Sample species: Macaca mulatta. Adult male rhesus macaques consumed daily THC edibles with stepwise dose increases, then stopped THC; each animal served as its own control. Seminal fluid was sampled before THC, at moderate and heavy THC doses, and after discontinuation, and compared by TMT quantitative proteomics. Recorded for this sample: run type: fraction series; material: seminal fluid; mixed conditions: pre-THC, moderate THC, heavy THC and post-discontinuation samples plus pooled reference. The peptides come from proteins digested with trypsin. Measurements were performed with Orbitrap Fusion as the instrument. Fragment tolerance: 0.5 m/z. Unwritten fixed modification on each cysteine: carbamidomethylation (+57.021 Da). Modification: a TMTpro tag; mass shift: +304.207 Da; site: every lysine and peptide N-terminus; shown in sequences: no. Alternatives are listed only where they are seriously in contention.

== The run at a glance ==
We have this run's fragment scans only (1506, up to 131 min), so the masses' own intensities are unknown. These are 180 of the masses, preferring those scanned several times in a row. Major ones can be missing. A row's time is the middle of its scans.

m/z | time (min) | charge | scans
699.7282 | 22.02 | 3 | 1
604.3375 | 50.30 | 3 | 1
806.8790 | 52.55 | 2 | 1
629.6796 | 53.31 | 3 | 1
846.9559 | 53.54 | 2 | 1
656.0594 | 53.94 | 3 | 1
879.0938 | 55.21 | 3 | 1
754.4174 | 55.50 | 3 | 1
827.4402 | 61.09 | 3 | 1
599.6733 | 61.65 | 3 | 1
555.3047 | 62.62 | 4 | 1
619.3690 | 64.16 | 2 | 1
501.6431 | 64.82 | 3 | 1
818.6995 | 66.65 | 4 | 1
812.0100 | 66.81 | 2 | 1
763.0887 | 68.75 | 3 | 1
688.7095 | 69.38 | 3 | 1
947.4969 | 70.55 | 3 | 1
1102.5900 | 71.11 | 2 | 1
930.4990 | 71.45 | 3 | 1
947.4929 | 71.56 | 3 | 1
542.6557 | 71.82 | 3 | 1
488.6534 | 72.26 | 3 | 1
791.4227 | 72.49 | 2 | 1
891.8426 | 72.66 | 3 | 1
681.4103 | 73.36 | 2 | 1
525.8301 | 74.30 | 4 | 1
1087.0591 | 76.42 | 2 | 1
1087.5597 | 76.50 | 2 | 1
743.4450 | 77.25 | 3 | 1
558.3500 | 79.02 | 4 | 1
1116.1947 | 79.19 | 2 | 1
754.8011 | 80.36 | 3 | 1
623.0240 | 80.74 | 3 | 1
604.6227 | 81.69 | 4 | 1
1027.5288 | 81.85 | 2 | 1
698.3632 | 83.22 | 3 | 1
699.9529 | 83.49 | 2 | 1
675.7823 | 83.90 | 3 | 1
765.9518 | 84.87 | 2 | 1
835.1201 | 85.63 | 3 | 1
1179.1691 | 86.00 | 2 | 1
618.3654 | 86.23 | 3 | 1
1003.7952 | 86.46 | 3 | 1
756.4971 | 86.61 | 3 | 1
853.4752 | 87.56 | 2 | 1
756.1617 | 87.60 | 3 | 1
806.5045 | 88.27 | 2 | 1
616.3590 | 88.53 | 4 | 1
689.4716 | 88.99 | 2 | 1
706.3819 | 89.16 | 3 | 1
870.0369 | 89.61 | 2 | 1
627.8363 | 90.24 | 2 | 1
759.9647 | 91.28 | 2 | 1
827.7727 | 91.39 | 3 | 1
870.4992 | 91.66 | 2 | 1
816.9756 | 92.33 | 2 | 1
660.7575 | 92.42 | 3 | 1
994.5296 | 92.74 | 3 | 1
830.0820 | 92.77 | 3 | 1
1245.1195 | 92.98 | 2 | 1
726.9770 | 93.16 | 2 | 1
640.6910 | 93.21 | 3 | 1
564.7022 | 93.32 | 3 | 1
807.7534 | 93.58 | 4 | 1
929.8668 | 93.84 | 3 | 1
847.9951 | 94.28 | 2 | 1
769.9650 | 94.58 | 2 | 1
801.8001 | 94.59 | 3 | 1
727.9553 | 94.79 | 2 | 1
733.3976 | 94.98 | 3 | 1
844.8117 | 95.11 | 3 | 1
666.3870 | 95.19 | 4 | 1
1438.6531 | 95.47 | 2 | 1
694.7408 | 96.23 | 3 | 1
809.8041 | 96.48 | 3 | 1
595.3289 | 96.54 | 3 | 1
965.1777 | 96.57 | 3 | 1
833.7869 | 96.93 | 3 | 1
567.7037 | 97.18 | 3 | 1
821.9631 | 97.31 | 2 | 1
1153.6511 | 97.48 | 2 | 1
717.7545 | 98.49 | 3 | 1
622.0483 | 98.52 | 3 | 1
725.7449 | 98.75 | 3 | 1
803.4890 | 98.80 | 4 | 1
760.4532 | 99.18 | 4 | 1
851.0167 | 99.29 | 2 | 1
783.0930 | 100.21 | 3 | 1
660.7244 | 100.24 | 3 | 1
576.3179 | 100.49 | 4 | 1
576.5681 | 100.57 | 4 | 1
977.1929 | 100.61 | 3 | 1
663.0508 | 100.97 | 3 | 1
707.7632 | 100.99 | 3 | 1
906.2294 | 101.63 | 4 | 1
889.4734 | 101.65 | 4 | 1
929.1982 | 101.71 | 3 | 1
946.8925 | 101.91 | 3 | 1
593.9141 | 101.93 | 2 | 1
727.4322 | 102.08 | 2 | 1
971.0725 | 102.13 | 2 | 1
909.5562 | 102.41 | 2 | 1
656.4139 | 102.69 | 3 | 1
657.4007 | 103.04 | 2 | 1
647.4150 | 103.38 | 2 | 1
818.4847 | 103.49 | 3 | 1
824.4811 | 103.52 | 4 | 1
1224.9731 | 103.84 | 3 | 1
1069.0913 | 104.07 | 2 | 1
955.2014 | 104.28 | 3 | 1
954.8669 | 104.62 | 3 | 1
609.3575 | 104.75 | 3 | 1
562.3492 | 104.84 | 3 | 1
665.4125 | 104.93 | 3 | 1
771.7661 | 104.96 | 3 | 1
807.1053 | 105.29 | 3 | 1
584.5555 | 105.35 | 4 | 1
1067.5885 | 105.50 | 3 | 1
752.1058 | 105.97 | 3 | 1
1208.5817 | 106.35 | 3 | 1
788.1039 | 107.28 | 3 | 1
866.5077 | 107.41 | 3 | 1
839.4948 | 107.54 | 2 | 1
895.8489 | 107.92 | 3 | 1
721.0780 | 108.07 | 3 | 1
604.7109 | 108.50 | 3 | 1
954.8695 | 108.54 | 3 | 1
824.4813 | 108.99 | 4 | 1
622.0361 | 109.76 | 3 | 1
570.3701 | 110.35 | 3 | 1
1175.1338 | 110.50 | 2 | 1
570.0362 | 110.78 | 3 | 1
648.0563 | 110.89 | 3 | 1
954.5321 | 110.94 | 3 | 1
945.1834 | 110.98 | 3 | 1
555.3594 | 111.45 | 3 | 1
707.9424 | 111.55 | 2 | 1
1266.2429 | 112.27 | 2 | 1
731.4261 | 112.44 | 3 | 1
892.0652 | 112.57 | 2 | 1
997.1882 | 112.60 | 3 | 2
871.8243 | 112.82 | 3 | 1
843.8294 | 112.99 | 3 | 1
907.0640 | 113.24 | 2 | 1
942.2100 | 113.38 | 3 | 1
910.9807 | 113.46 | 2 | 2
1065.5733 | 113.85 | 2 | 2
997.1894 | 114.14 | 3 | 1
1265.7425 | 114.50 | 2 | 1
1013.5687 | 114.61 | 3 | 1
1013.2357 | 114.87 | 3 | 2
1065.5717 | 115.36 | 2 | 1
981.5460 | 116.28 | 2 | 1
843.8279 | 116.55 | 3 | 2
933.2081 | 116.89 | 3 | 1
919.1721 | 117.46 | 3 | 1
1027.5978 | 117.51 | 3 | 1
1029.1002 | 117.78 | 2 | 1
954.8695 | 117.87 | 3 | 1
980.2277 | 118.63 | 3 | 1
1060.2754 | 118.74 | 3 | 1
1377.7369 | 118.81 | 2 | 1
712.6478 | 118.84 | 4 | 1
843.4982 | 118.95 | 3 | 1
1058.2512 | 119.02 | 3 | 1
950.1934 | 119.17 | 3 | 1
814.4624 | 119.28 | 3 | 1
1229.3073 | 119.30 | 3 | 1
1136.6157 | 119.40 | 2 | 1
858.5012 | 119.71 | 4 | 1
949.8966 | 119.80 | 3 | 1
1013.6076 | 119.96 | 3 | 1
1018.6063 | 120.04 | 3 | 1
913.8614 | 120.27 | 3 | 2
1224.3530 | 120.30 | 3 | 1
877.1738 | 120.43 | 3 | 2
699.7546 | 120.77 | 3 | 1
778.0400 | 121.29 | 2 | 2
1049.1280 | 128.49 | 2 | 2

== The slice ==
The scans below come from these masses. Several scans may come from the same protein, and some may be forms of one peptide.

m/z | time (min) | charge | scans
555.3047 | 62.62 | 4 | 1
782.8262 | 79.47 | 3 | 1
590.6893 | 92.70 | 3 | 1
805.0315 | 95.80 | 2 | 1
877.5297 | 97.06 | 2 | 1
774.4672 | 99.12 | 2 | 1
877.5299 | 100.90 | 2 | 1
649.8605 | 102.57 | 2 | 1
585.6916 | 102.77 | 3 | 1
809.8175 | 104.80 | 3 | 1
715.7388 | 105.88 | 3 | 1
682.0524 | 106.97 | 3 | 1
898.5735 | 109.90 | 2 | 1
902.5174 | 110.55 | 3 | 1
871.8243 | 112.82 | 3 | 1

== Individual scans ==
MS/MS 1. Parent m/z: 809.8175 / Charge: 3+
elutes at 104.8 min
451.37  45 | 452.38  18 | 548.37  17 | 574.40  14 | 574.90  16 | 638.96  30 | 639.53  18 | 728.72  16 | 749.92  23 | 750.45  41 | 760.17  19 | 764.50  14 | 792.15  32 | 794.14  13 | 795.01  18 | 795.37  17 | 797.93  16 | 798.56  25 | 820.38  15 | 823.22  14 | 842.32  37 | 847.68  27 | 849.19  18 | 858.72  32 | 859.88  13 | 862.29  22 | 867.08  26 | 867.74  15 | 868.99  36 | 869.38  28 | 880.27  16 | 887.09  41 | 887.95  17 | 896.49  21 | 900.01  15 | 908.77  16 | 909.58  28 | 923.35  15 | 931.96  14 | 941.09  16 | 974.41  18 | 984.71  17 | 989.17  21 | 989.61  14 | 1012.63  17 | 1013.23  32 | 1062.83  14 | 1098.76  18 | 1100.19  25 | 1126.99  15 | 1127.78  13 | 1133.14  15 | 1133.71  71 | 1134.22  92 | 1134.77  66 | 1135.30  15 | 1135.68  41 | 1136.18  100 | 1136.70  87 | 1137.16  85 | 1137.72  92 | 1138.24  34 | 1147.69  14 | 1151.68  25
Candidate: VSFLSALEEYTKK
ID confidence: very strong
From: Apolipoprotein A-I (APOA1, F7FQM7)
Matched peaks: y1 at 451.37; y3 at 984.71; y4 at 1147.69; y7²⁺ at 760.17; y12²⁺ at 1012.63; b6 at 909.58; b8 at 1151.68; b12²⁺ at 989.17; y1 M+1 at 452.38

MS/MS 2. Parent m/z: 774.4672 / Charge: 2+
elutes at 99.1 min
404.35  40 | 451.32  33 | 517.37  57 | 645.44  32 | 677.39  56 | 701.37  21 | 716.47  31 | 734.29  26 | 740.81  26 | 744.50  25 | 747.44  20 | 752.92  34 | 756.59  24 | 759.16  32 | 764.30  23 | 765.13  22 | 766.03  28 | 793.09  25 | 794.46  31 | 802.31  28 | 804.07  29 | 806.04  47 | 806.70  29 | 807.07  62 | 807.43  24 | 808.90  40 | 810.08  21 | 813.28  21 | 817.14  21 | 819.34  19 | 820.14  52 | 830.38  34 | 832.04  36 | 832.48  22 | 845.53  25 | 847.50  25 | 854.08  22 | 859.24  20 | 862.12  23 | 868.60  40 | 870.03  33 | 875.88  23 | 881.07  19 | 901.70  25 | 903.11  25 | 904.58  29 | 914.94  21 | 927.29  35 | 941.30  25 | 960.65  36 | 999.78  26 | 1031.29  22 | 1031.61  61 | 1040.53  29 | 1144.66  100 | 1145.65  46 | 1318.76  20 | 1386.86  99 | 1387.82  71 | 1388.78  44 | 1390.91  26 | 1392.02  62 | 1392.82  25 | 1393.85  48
Candidate: VLQAMLATQLR
ID confidence: very strong
From: Glypican-1 (GPC1, A0A5F7ZKH7)
Matched peaks: y6 at 701.37; y7 at 832.48; y9 at 1031.61; y10 at 1144.66; b1 at 404.35; b3 at 645.44; b4 at 716.47; b5 at 847.50; b6 at 960.65; y4 or b2 at 517.37; y10 M+1 at 1145.65

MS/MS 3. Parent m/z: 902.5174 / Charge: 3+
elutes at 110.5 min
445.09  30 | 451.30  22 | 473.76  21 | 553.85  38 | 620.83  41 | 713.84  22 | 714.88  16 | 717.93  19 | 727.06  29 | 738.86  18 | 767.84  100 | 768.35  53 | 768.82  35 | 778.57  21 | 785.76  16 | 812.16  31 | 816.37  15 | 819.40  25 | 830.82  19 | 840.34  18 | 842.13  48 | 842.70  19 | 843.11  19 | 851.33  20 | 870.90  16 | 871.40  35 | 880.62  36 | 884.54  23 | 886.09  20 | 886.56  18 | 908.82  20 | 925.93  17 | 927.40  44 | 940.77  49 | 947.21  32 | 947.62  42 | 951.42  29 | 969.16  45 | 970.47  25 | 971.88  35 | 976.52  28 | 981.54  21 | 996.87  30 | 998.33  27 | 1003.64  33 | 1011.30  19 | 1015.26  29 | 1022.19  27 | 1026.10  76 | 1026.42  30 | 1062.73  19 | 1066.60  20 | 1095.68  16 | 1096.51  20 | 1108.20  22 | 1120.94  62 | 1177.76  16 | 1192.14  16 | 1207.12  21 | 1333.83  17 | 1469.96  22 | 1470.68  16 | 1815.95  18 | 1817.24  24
Candidate: LLILNLTGNTLCAGGPPDEK with an M+1 precursor
ID confidence: weak
Alternatives: WSLEVGQVYVITVDVFDK - very weak
From: Podocalyxin (PODXL, A0A5F7ZB91), if the peptide is right
Matched peaks, taking the likeliest candidate: y1 at 451.30; y6²⁺ at 473.76; y7 at 1003.64; b12²⁺ at 816.37; b15 at 1815.95; y17-H2O²⁺ at 1022.19; b11-H2O²⁺ at 727.06; b13-H2O²⁺ at 842.70; b17-H2O²⁺ at 996.87

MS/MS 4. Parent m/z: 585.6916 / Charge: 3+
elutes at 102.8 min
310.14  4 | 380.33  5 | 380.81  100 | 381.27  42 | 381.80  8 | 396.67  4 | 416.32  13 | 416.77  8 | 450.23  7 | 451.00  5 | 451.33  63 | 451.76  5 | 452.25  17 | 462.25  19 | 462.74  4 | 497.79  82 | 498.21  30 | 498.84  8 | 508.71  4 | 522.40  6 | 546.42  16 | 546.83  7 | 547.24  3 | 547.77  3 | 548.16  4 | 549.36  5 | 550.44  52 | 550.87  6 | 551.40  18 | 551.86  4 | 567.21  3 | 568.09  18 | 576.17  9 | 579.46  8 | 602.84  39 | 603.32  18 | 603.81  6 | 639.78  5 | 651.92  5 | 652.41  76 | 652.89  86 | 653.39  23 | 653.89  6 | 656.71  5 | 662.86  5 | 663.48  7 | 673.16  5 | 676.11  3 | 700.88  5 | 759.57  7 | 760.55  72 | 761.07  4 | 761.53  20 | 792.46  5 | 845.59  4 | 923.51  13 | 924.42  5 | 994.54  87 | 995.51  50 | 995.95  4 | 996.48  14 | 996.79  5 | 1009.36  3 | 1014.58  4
Candidate: ITSWMAPIVK with an M+1 precursor
ID confidence: very strong
From: Phosphatidylethanolamine binding protein 4 (PEBP4, F6S0N0)
Matched peaks: y1 at 451.33; y2 at 550.44; y3 at 663.48; y4 at 760.55; y4²⁺ at 380.81; y5²⁺ at 416.32; b4 at 792.46; b5 at 923.51; b5²⁺ at 462.25; b6 at 994.54; b6²⁺ at 497.79; b7²⁺ at 546.42; b8²⁺ at 602.84; b9²⁺ at 652.41; p-H2O³⁺ at 579.46; b5 M+1 at 924.42; b6 M+1 at 995.51

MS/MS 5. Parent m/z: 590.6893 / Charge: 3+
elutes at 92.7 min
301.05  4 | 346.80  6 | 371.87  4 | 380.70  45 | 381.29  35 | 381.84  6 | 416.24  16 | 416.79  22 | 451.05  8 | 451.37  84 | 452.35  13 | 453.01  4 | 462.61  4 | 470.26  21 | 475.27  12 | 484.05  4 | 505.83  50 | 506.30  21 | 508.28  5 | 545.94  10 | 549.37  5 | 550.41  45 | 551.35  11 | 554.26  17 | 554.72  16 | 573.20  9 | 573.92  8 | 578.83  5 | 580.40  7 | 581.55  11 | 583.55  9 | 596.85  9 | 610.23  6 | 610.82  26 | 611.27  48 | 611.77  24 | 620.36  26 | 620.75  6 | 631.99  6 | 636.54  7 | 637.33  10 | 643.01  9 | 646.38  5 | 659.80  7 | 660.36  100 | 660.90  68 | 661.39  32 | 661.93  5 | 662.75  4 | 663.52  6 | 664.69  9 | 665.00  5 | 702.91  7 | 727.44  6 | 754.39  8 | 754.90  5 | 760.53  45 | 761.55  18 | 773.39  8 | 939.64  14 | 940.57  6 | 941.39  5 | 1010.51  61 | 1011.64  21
Candidate: ITSWM[Oxidation]APIVK
ID confidence: very strong
From: Phosphatidylethanolamine binding protein 4 (PEBP4, F6S0N0)
Matched peaks: y1 at 451.37; y2 at 550.41; y3 at 663.52; y4 at 760.53; y4²⁺ at 380.70; y5²⁺ at 416.24; b5 at 939.64; b5²⁺ at 470.26; b6 at 1010.51; b6²⁺ at 505.83; b7²⁺ at 554.26; b8²⁺ at 611.27; b9²⁺ at 660.36; y1 M+1 at 452.35; y2 M+1 at 551.35; y4 M+1 at 761.55; b5 M+1 at 940.57; b6 M+1 at 1011.64

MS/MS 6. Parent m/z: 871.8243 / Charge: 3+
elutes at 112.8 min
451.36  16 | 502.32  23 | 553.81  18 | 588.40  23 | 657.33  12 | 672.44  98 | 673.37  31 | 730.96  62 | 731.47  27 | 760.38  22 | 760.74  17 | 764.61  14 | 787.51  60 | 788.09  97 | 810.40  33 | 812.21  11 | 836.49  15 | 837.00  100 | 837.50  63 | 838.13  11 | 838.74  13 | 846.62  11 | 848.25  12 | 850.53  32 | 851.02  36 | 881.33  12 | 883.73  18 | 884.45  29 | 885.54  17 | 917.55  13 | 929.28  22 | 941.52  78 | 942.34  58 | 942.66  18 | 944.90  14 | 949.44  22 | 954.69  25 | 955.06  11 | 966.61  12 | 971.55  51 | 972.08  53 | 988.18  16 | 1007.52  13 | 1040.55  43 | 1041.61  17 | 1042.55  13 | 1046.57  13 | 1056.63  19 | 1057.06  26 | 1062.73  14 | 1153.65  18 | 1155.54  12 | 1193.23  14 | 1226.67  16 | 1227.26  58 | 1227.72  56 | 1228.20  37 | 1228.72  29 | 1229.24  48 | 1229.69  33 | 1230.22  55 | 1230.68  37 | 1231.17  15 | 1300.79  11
Candidate: WNFEKFLVGPDGIPVMR
ID confidence: very strong
From: Glutathione peroxidase (GPX5, F6Q074)
Matched peaks: y4 at 502.32; y6 at 672.44; y7 at 787.51; y8 at 884.45; y9 at 941.52; y10 at 1040.55; y11 at 1153.65; y12 at 1300.79; b4 at 881.33; b5²⁺ at 657.33; b6²⁺ at 730.96; b8²⁺ at 837.00; b11²⁺ at 971.55; b13²⁺ at 1056.63; y6 M+1 at 673.37; y8 M+1 at 885.54; y9 M+1 at 942.34; y10 M+1 at 1041.61

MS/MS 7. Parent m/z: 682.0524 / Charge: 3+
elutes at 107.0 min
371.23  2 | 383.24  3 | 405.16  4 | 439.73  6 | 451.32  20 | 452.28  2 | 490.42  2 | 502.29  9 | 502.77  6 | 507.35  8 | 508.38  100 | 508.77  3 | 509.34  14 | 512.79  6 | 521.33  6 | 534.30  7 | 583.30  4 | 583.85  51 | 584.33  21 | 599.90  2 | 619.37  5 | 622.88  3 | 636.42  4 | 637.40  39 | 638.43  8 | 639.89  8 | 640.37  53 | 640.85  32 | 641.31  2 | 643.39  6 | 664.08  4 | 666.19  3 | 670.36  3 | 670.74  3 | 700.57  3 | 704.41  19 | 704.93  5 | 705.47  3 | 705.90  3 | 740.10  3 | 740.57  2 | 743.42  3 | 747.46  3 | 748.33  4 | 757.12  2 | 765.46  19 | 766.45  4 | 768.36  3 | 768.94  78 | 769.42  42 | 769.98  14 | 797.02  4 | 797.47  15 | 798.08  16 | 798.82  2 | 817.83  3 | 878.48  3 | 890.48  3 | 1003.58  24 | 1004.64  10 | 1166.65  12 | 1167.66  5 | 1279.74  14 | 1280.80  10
Candidate: YQFFIYLQEGK
ID confidence: very strong
From: Phosphatidylethanolamine binding protein 4 (PEBP4, F6S0N0)
Matched peaks: y1 at 451.32; y2 at 508.38; y3 at 637.40; y4 at 765.46; y4²⁺ at 383.24; y5 at 878.48; y5²⁺ at 439.73; y6²⁺ at 521.33; b3 at 743.42; b4 at 890.48; b5 at 1003.58; b5²⁺ at 502.29; b6 at 1166.65; b6²⁺ at 583.85; b7 at 1279.74; b7²⁺ at 640.37; b8²⁺ at 704.41; b9²⁺ at 768.94; b10²⁺ at 797.47; y2-H2O at 490.42; y3-H2O at 619.37; y4-H2O at 747.46; y1 M+1 at 452.28; y3 M+1 at 638.43; y4 M+1 at 766.45; b5 M+1 at 1004.64; b6 M+1 at 1167.66; b7 M+1 at 1280.80

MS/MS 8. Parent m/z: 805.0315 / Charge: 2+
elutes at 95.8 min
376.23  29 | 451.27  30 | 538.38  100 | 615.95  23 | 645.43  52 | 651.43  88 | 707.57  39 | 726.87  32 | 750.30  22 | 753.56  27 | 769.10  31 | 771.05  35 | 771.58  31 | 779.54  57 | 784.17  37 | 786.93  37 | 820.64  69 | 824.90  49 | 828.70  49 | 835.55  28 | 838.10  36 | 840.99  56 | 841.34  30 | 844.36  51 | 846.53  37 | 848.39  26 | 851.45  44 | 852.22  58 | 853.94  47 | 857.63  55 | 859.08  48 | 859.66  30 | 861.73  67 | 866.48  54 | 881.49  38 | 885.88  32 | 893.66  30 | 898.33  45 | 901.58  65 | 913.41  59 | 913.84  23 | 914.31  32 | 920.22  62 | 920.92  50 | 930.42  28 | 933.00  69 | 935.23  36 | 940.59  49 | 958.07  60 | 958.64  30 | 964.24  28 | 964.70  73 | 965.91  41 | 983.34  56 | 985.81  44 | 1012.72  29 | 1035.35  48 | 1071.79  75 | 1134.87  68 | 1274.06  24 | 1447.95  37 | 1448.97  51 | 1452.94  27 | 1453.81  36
Candidate: AVGLLTVISK
ID confidence: very strong
From: Snake toxin/toxin-like domain-containing protein (EGK_19311, G7N071)
Matched peaks: y1 at 451.27; y2 at 538.38; y3 at 651.43; y5 at 851.45; y6 at 964.70; y8 at 1134.87; b1 at 376.23; b4 at 645.43; b6 at 859.66; b7 at 958.64; b8 at 1071.79

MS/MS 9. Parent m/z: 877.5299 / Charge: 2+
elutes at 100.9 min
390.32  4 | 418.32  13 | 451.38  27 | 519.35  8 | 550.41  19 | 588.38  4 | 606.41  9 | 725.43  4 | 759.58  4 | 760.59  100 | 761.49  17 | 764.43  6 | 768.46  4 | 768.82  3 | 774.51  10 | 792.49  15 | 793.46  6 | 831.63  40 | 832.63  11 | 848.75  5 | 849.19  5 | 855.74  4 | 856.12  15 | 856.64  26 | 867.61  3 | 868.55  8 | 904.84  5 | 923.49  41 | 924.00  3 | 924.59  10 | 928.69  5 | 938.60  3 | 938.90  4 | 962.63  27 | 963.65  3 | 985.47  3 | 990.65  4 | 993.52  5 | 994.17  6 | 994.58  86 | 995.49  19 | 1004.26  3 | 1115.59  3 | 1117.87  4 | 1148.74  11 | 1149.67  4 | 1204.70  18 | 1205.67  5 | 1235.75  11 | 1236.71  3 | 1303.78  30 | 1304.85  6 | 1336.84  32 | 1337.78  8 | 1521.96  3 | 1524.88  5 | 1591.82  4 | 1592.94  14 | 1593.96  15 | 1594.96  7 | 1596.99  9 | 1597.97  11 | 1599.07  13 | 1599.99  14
Compared with scan 5, the neutral mass is about 16.00 Da lighter. The peaks in common include that scan's y1, y2 and y4. Moved by the same mass: that scan's b5 to 923.49, b6 to 994.58.
Candidate: ITSWMAPIVK
ID confidence: very strong
From: Phosphatidylethanolamine binding protein 4 (PEBP4, F6S0N0)
Matched peaks: y1 at 451.38; y2 at 550.41; y4 at 760.59; y5 at 831.63; y6 at 962.63; y7 at 1148.74; y8 at 1235.75; y9 at 1336.84; b1 at 418.32; b2 at 519.35; b3 at 606.41; b4 at 792.49; b5 at 923.49; b6 at 994.58; b8 at 1204.70; b9 at 1303.78; b3-H2O at 588.38; b4-H2O at 774.51; a1 at 390.32; a4 at 764.43; p-H2O²⁺ at 868.55; y4 M+1 at 761.49; b4 M+1 at 793.46; y5 M+1 at 832.63; y6 M+1 at 963.65; b6 M+1 at 995.49; y7 M+1 at 1149.67; b8 M+1 at 1205.67; y8 M+1 at 1236.71; b9 M+1 at 1304.85; y9 M+1 at 1337.78

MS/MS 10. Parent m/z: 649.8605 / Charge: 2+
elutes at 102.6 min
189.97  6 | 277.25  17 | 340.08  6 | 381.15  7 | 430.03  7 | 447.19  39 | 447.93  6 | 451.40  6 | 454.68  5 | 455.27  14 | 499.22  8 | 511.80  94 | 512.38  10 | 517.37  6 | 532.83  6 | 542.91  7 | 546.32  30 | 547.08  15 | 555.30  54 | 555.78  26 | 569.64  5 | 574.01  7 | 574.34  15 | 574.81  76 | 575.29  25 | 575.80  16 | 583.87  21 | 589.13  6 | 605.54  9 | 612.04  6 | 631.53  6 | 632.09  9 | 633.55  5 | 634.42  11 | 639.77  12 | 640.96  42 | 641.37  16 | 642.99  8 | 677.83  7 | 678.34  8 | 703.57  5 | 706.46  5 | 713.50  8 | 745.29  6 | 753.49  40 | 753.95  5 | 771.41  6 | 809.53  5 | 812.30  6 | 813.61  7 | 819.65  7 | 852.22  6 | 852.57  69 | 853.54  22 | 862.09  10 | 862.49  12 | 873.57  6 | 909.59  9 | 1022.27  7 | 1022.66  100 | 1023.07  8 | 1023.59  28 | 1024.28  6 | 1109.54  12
Candidate: no peptide assigned

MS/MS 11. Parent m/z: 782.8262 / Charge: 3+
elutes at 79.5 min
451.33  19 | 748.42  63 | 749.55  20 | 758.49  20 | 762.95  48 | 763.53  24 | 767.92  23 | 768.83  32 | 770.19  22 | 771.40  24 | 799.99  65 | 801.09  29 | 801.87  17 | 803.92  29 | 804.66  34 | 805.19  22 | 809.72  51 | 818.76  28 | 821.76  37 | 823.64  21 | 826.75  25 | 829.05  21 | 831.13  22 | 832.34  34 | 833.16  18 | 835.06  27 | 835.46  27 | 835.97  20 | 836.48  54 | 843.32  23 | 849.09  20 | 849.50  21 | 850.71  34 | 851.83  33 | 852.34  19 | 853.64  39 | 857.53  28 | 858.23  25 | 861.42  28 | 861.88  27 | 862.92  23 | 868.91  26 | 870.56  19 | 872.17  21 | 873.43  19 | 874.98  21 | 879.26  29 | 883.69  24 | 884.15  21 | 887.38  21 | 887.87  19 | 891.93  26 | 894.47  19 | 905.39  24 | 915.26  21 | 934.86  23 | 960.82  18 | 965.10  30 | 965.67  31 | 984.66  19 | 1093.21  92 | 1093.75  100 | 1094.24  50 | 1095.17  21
Candidate: LTASAPGYLAITKK
ID confidence: strong
From: Carboxypeptidase E (CPE, F7FE30)
Matched peaks: y1 at 451.33; y2 at 883.69; y3 at 984.66; y9²⁺ at 799.99; y10²⁺ at 835.46; y11²⁺ at 879.26; y13²⁺ at 965.10; b5 at 748.42; b5 M+1 at 749.55

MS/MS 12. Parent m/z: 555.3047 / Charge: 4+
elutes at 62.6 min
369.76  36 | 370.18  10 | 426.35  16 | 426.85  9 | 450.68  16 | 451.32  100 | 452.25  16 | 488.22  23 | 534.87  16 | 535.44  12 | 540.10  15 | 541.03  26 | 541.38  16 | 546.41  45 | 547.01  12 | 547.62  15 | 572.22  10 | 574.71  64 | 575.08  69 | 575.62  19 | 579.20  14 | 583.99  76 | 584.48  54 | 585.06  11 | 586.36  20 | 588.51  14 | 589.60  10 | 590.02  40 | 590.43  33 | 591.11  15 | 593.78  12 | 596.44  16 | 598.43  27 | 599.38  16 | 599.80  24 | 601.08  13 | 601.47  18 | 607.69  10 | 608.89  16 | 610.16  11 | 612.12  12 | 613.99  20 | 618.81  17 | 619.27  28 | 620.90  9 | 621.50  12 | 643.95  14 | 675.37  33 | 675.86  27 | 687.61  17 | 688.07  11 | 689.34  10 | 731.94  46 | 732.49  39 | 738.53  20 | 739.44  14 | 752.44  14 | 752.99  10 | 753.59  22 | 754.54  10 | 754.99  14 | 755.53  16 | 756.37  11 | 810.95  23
Candidate: HSCPHPSEILGTFK
ID confidence: strong
From: Glutathione peroxidase (GPX5, F6Q074)
Matched peaks: y1 at 451.32; y2 at 598.43; b3 at 689.34; b8²⁺ at 618.81; b9²⁺ at 675.37; b10²⁺ at 731.94; b12²⁺ at 810.95; b13³⁺ at 590.02; y1 M+1 at 452.25

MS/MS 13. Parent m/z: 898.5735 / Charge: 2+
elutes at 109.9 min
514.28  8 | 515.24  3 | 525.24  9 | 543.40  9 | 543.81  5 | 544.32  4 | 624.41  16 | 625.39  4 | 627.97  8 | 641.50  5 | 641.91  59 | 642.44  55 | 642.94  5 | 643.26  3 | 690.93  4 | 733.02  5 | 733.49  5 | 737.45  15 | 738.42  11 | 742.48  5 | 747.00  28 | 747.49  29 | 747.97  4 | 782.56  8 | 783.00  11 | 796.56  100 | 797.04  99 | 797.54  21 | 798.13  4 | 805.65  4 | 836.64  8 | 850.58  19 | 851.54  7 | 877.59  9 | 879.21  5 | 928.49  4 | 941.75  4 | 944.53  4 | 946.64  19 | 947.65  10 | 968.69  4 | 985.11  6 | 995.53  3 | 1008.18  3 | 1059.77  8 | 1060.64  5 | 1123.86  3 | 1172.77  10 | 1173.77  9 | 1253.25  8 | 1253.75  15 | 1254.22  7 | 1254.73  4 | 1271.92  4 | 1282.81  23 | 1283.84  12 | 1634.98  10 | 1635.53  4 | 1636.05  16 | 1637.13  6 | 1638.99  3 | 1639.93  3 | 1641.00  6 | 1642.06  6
Candidate: GYVIIKPLVW
ID confidence: very strong
From: Pentraxin family member (APCS, F7H1V9)
Matched peaks: y4 at 514.28; y5 at 946.64; y6 at 1059.77; y7 at 1172.77; y8 at 1271.92; b2 at 525.24; b3 at 624.41; b4 at 737.45; b5 at 850.58; b6 at 1282.81; b6²⁺ at 641.91; b8²⁺ at 747.00; b9²⁺ at 796.56; y4 M+1 at 515.24; b3 M+1 at 625.39; b5 M+1 at 851.54; y5 M+1 at 947.65; y6 M+1 at 1060.64; y7 M+1 at 1173.77; b6 M+1 at 1283.84

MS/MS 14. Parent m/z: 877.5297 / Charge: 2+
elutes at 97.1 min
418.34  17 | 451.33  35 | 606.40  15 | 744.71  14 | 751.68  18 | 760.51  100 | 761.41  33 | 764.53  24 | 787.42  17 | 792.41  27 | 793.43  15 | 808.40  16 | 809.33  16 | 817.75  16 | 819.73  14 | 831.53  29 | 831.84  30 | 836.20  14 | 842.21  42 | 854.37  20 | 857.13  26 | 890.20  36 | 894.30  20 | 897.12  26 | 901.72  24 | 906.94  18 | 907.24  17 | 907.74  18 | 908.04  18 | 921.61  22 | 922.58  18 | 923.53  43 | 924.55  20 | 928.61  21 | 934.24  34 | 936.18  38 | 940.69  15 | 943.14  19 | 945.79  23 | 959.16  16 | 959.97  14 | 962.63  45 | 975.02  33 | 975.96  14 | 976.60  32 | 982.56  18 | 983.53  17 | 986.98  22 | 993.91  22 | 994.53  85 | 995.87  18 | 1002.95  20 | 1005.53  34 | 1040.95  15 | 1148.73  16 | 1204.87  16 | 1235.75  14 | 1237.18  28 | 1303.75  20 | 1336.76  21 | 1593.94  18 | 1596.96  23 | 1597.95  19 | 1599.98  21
The same precursor as scan 9, but 4 min earlier. Recurring here: that scan's b9, y1, y4, y5, y6, y7, y8 and y9.
Candidate: ITSWMAPIVK
ID confidence: very strong
From: Phosphatidylethanolamine binding protein 4 (PEBP4, F6S0N0)
Matched peaks: y1 at 451.33; y4 at 760.51; y5 at 831.53; y6 at 962.63; y7 at 1148.73; y8 at 1235.75; y9 at 1336.76; b1 at 418.34; b3 at 606.40; b4 at 792.41; b5 at 923.53; b6 at 994.53; b9 at 1303.75; b6-H2O at 976.60; a4 at 764.53; y4 M+1 at 761.41; b4 M+1 at 793.43; b5 M+1 at 924.55

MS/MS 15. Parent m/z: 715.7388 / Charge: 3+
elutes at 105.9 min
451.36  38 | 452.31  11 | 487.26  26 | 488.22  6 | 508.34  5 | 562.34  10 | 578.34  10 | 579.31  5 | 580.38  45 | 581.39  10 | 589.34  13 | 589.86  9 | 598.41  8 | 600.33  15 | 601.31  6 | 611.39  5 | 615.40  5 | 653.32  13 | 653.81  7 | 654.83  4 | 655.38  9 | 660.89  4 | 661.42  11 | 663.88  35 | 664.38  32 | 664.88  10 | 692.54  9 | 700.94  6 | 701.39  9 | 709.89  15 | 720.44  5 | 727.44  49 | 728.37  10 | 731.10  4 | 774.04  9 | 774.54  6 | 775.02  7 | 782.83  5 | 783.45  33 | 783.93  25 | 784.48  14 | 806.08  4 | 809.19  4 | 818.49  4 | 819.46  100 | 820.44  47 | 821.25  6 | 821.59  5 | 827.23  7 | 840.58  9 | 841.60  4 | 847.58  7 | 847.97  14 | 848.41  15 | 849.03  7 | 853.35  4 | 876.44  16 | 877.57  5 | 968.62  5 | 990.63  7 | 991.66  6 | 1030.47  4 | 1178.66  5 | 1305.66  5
Candidate: PGGGFVPNFQLFEK
ID confidence: very strong
From: Glutathione peroxidase (GPX5, F6Q074)
Matched peaks: y1 at 451.36; y2 at 580.38; y3 at 727.44; y4 at 840.58; y5 at 968.62; y7²⁺ at 615.40; y8²⁺ at 663.88; b5 at 720.44; b6 at 819.46; b8 at 1030.47; b9²⁺ at 589.34; b10 at 1305.66; b10²⁺ at 653.32; b12²⁺ at 783.45; b13²⁺ at 848.41; y2-H2O at 562.34; b11-H2O²⁺ at 700.94; y1 M+1 at 452.31; y2 M+1 at 581.39; y3 M+1 at 728.37; b6 M+1 at 820.44; y4 M+1 at 841.60

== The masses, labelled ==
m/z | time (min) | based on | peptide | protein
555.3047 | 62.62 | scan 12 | HSCPHPSEILGTFK | GPX5
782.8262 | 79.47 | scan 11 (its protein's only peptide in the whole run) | LTASAPGYLAITKK | CPE (rests on one peptide)
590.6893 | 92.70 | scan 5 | ITSWM[Oxidation]APIVK | PEBP4
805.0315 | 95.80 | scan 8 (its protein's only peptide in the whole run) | AVGLLTVISK | Snake toxin/toxin-like domain-containing protein (G7N071) (rests on one peptide)
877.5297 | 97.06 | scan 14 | ITSWMAPIVK | PEBP4
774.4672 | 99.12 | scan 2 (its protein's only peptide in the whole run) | VLQAMLATQLR | GPC1 (rests on one peptide)
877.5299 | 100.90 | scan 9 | ITSWMAPIVK | PEBP4
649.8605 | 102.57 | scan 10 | no label | -
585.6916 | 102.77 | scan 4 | ITSWMAPIVK with an M+1 precursor | PEBP4
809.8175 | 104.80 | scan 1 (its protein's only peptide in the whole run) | VSFLSALEEYTKK | APOA1 (rests on one peptide)
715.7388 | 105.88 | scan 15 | PGGGFVPNFQLFEK | GPX5
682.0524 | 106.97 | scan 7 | YQFFIYLQEGK | PEBP4
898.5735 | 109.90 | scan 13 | GYVIIKPLVW | APCS
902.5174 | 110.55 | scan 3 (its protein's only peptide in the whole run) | LLILNLTGNTLCAGGPPDEK with an M+1 precursor (only a guess) | PODXL, if the peptide is right (rests on one peptide)
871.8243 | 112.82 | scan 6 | WNFEKFLVGPDGIPVMR | GPX5

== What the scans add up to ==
- Scans 4, 5, 7, 9 and 14: 2 peptides of Phosphatidylethanolamine binding protein 4 (PEBP4, F6S0N0). These scans cover residues 71-80 and 150-160 of its 223 residues.
- Scans 6, 12 and 15: 3 peptides of Glutathione peroxidase (GPX5, F6Q074). These scans cover residues 124-137, 154-167 and 181-197 of its 221 residues.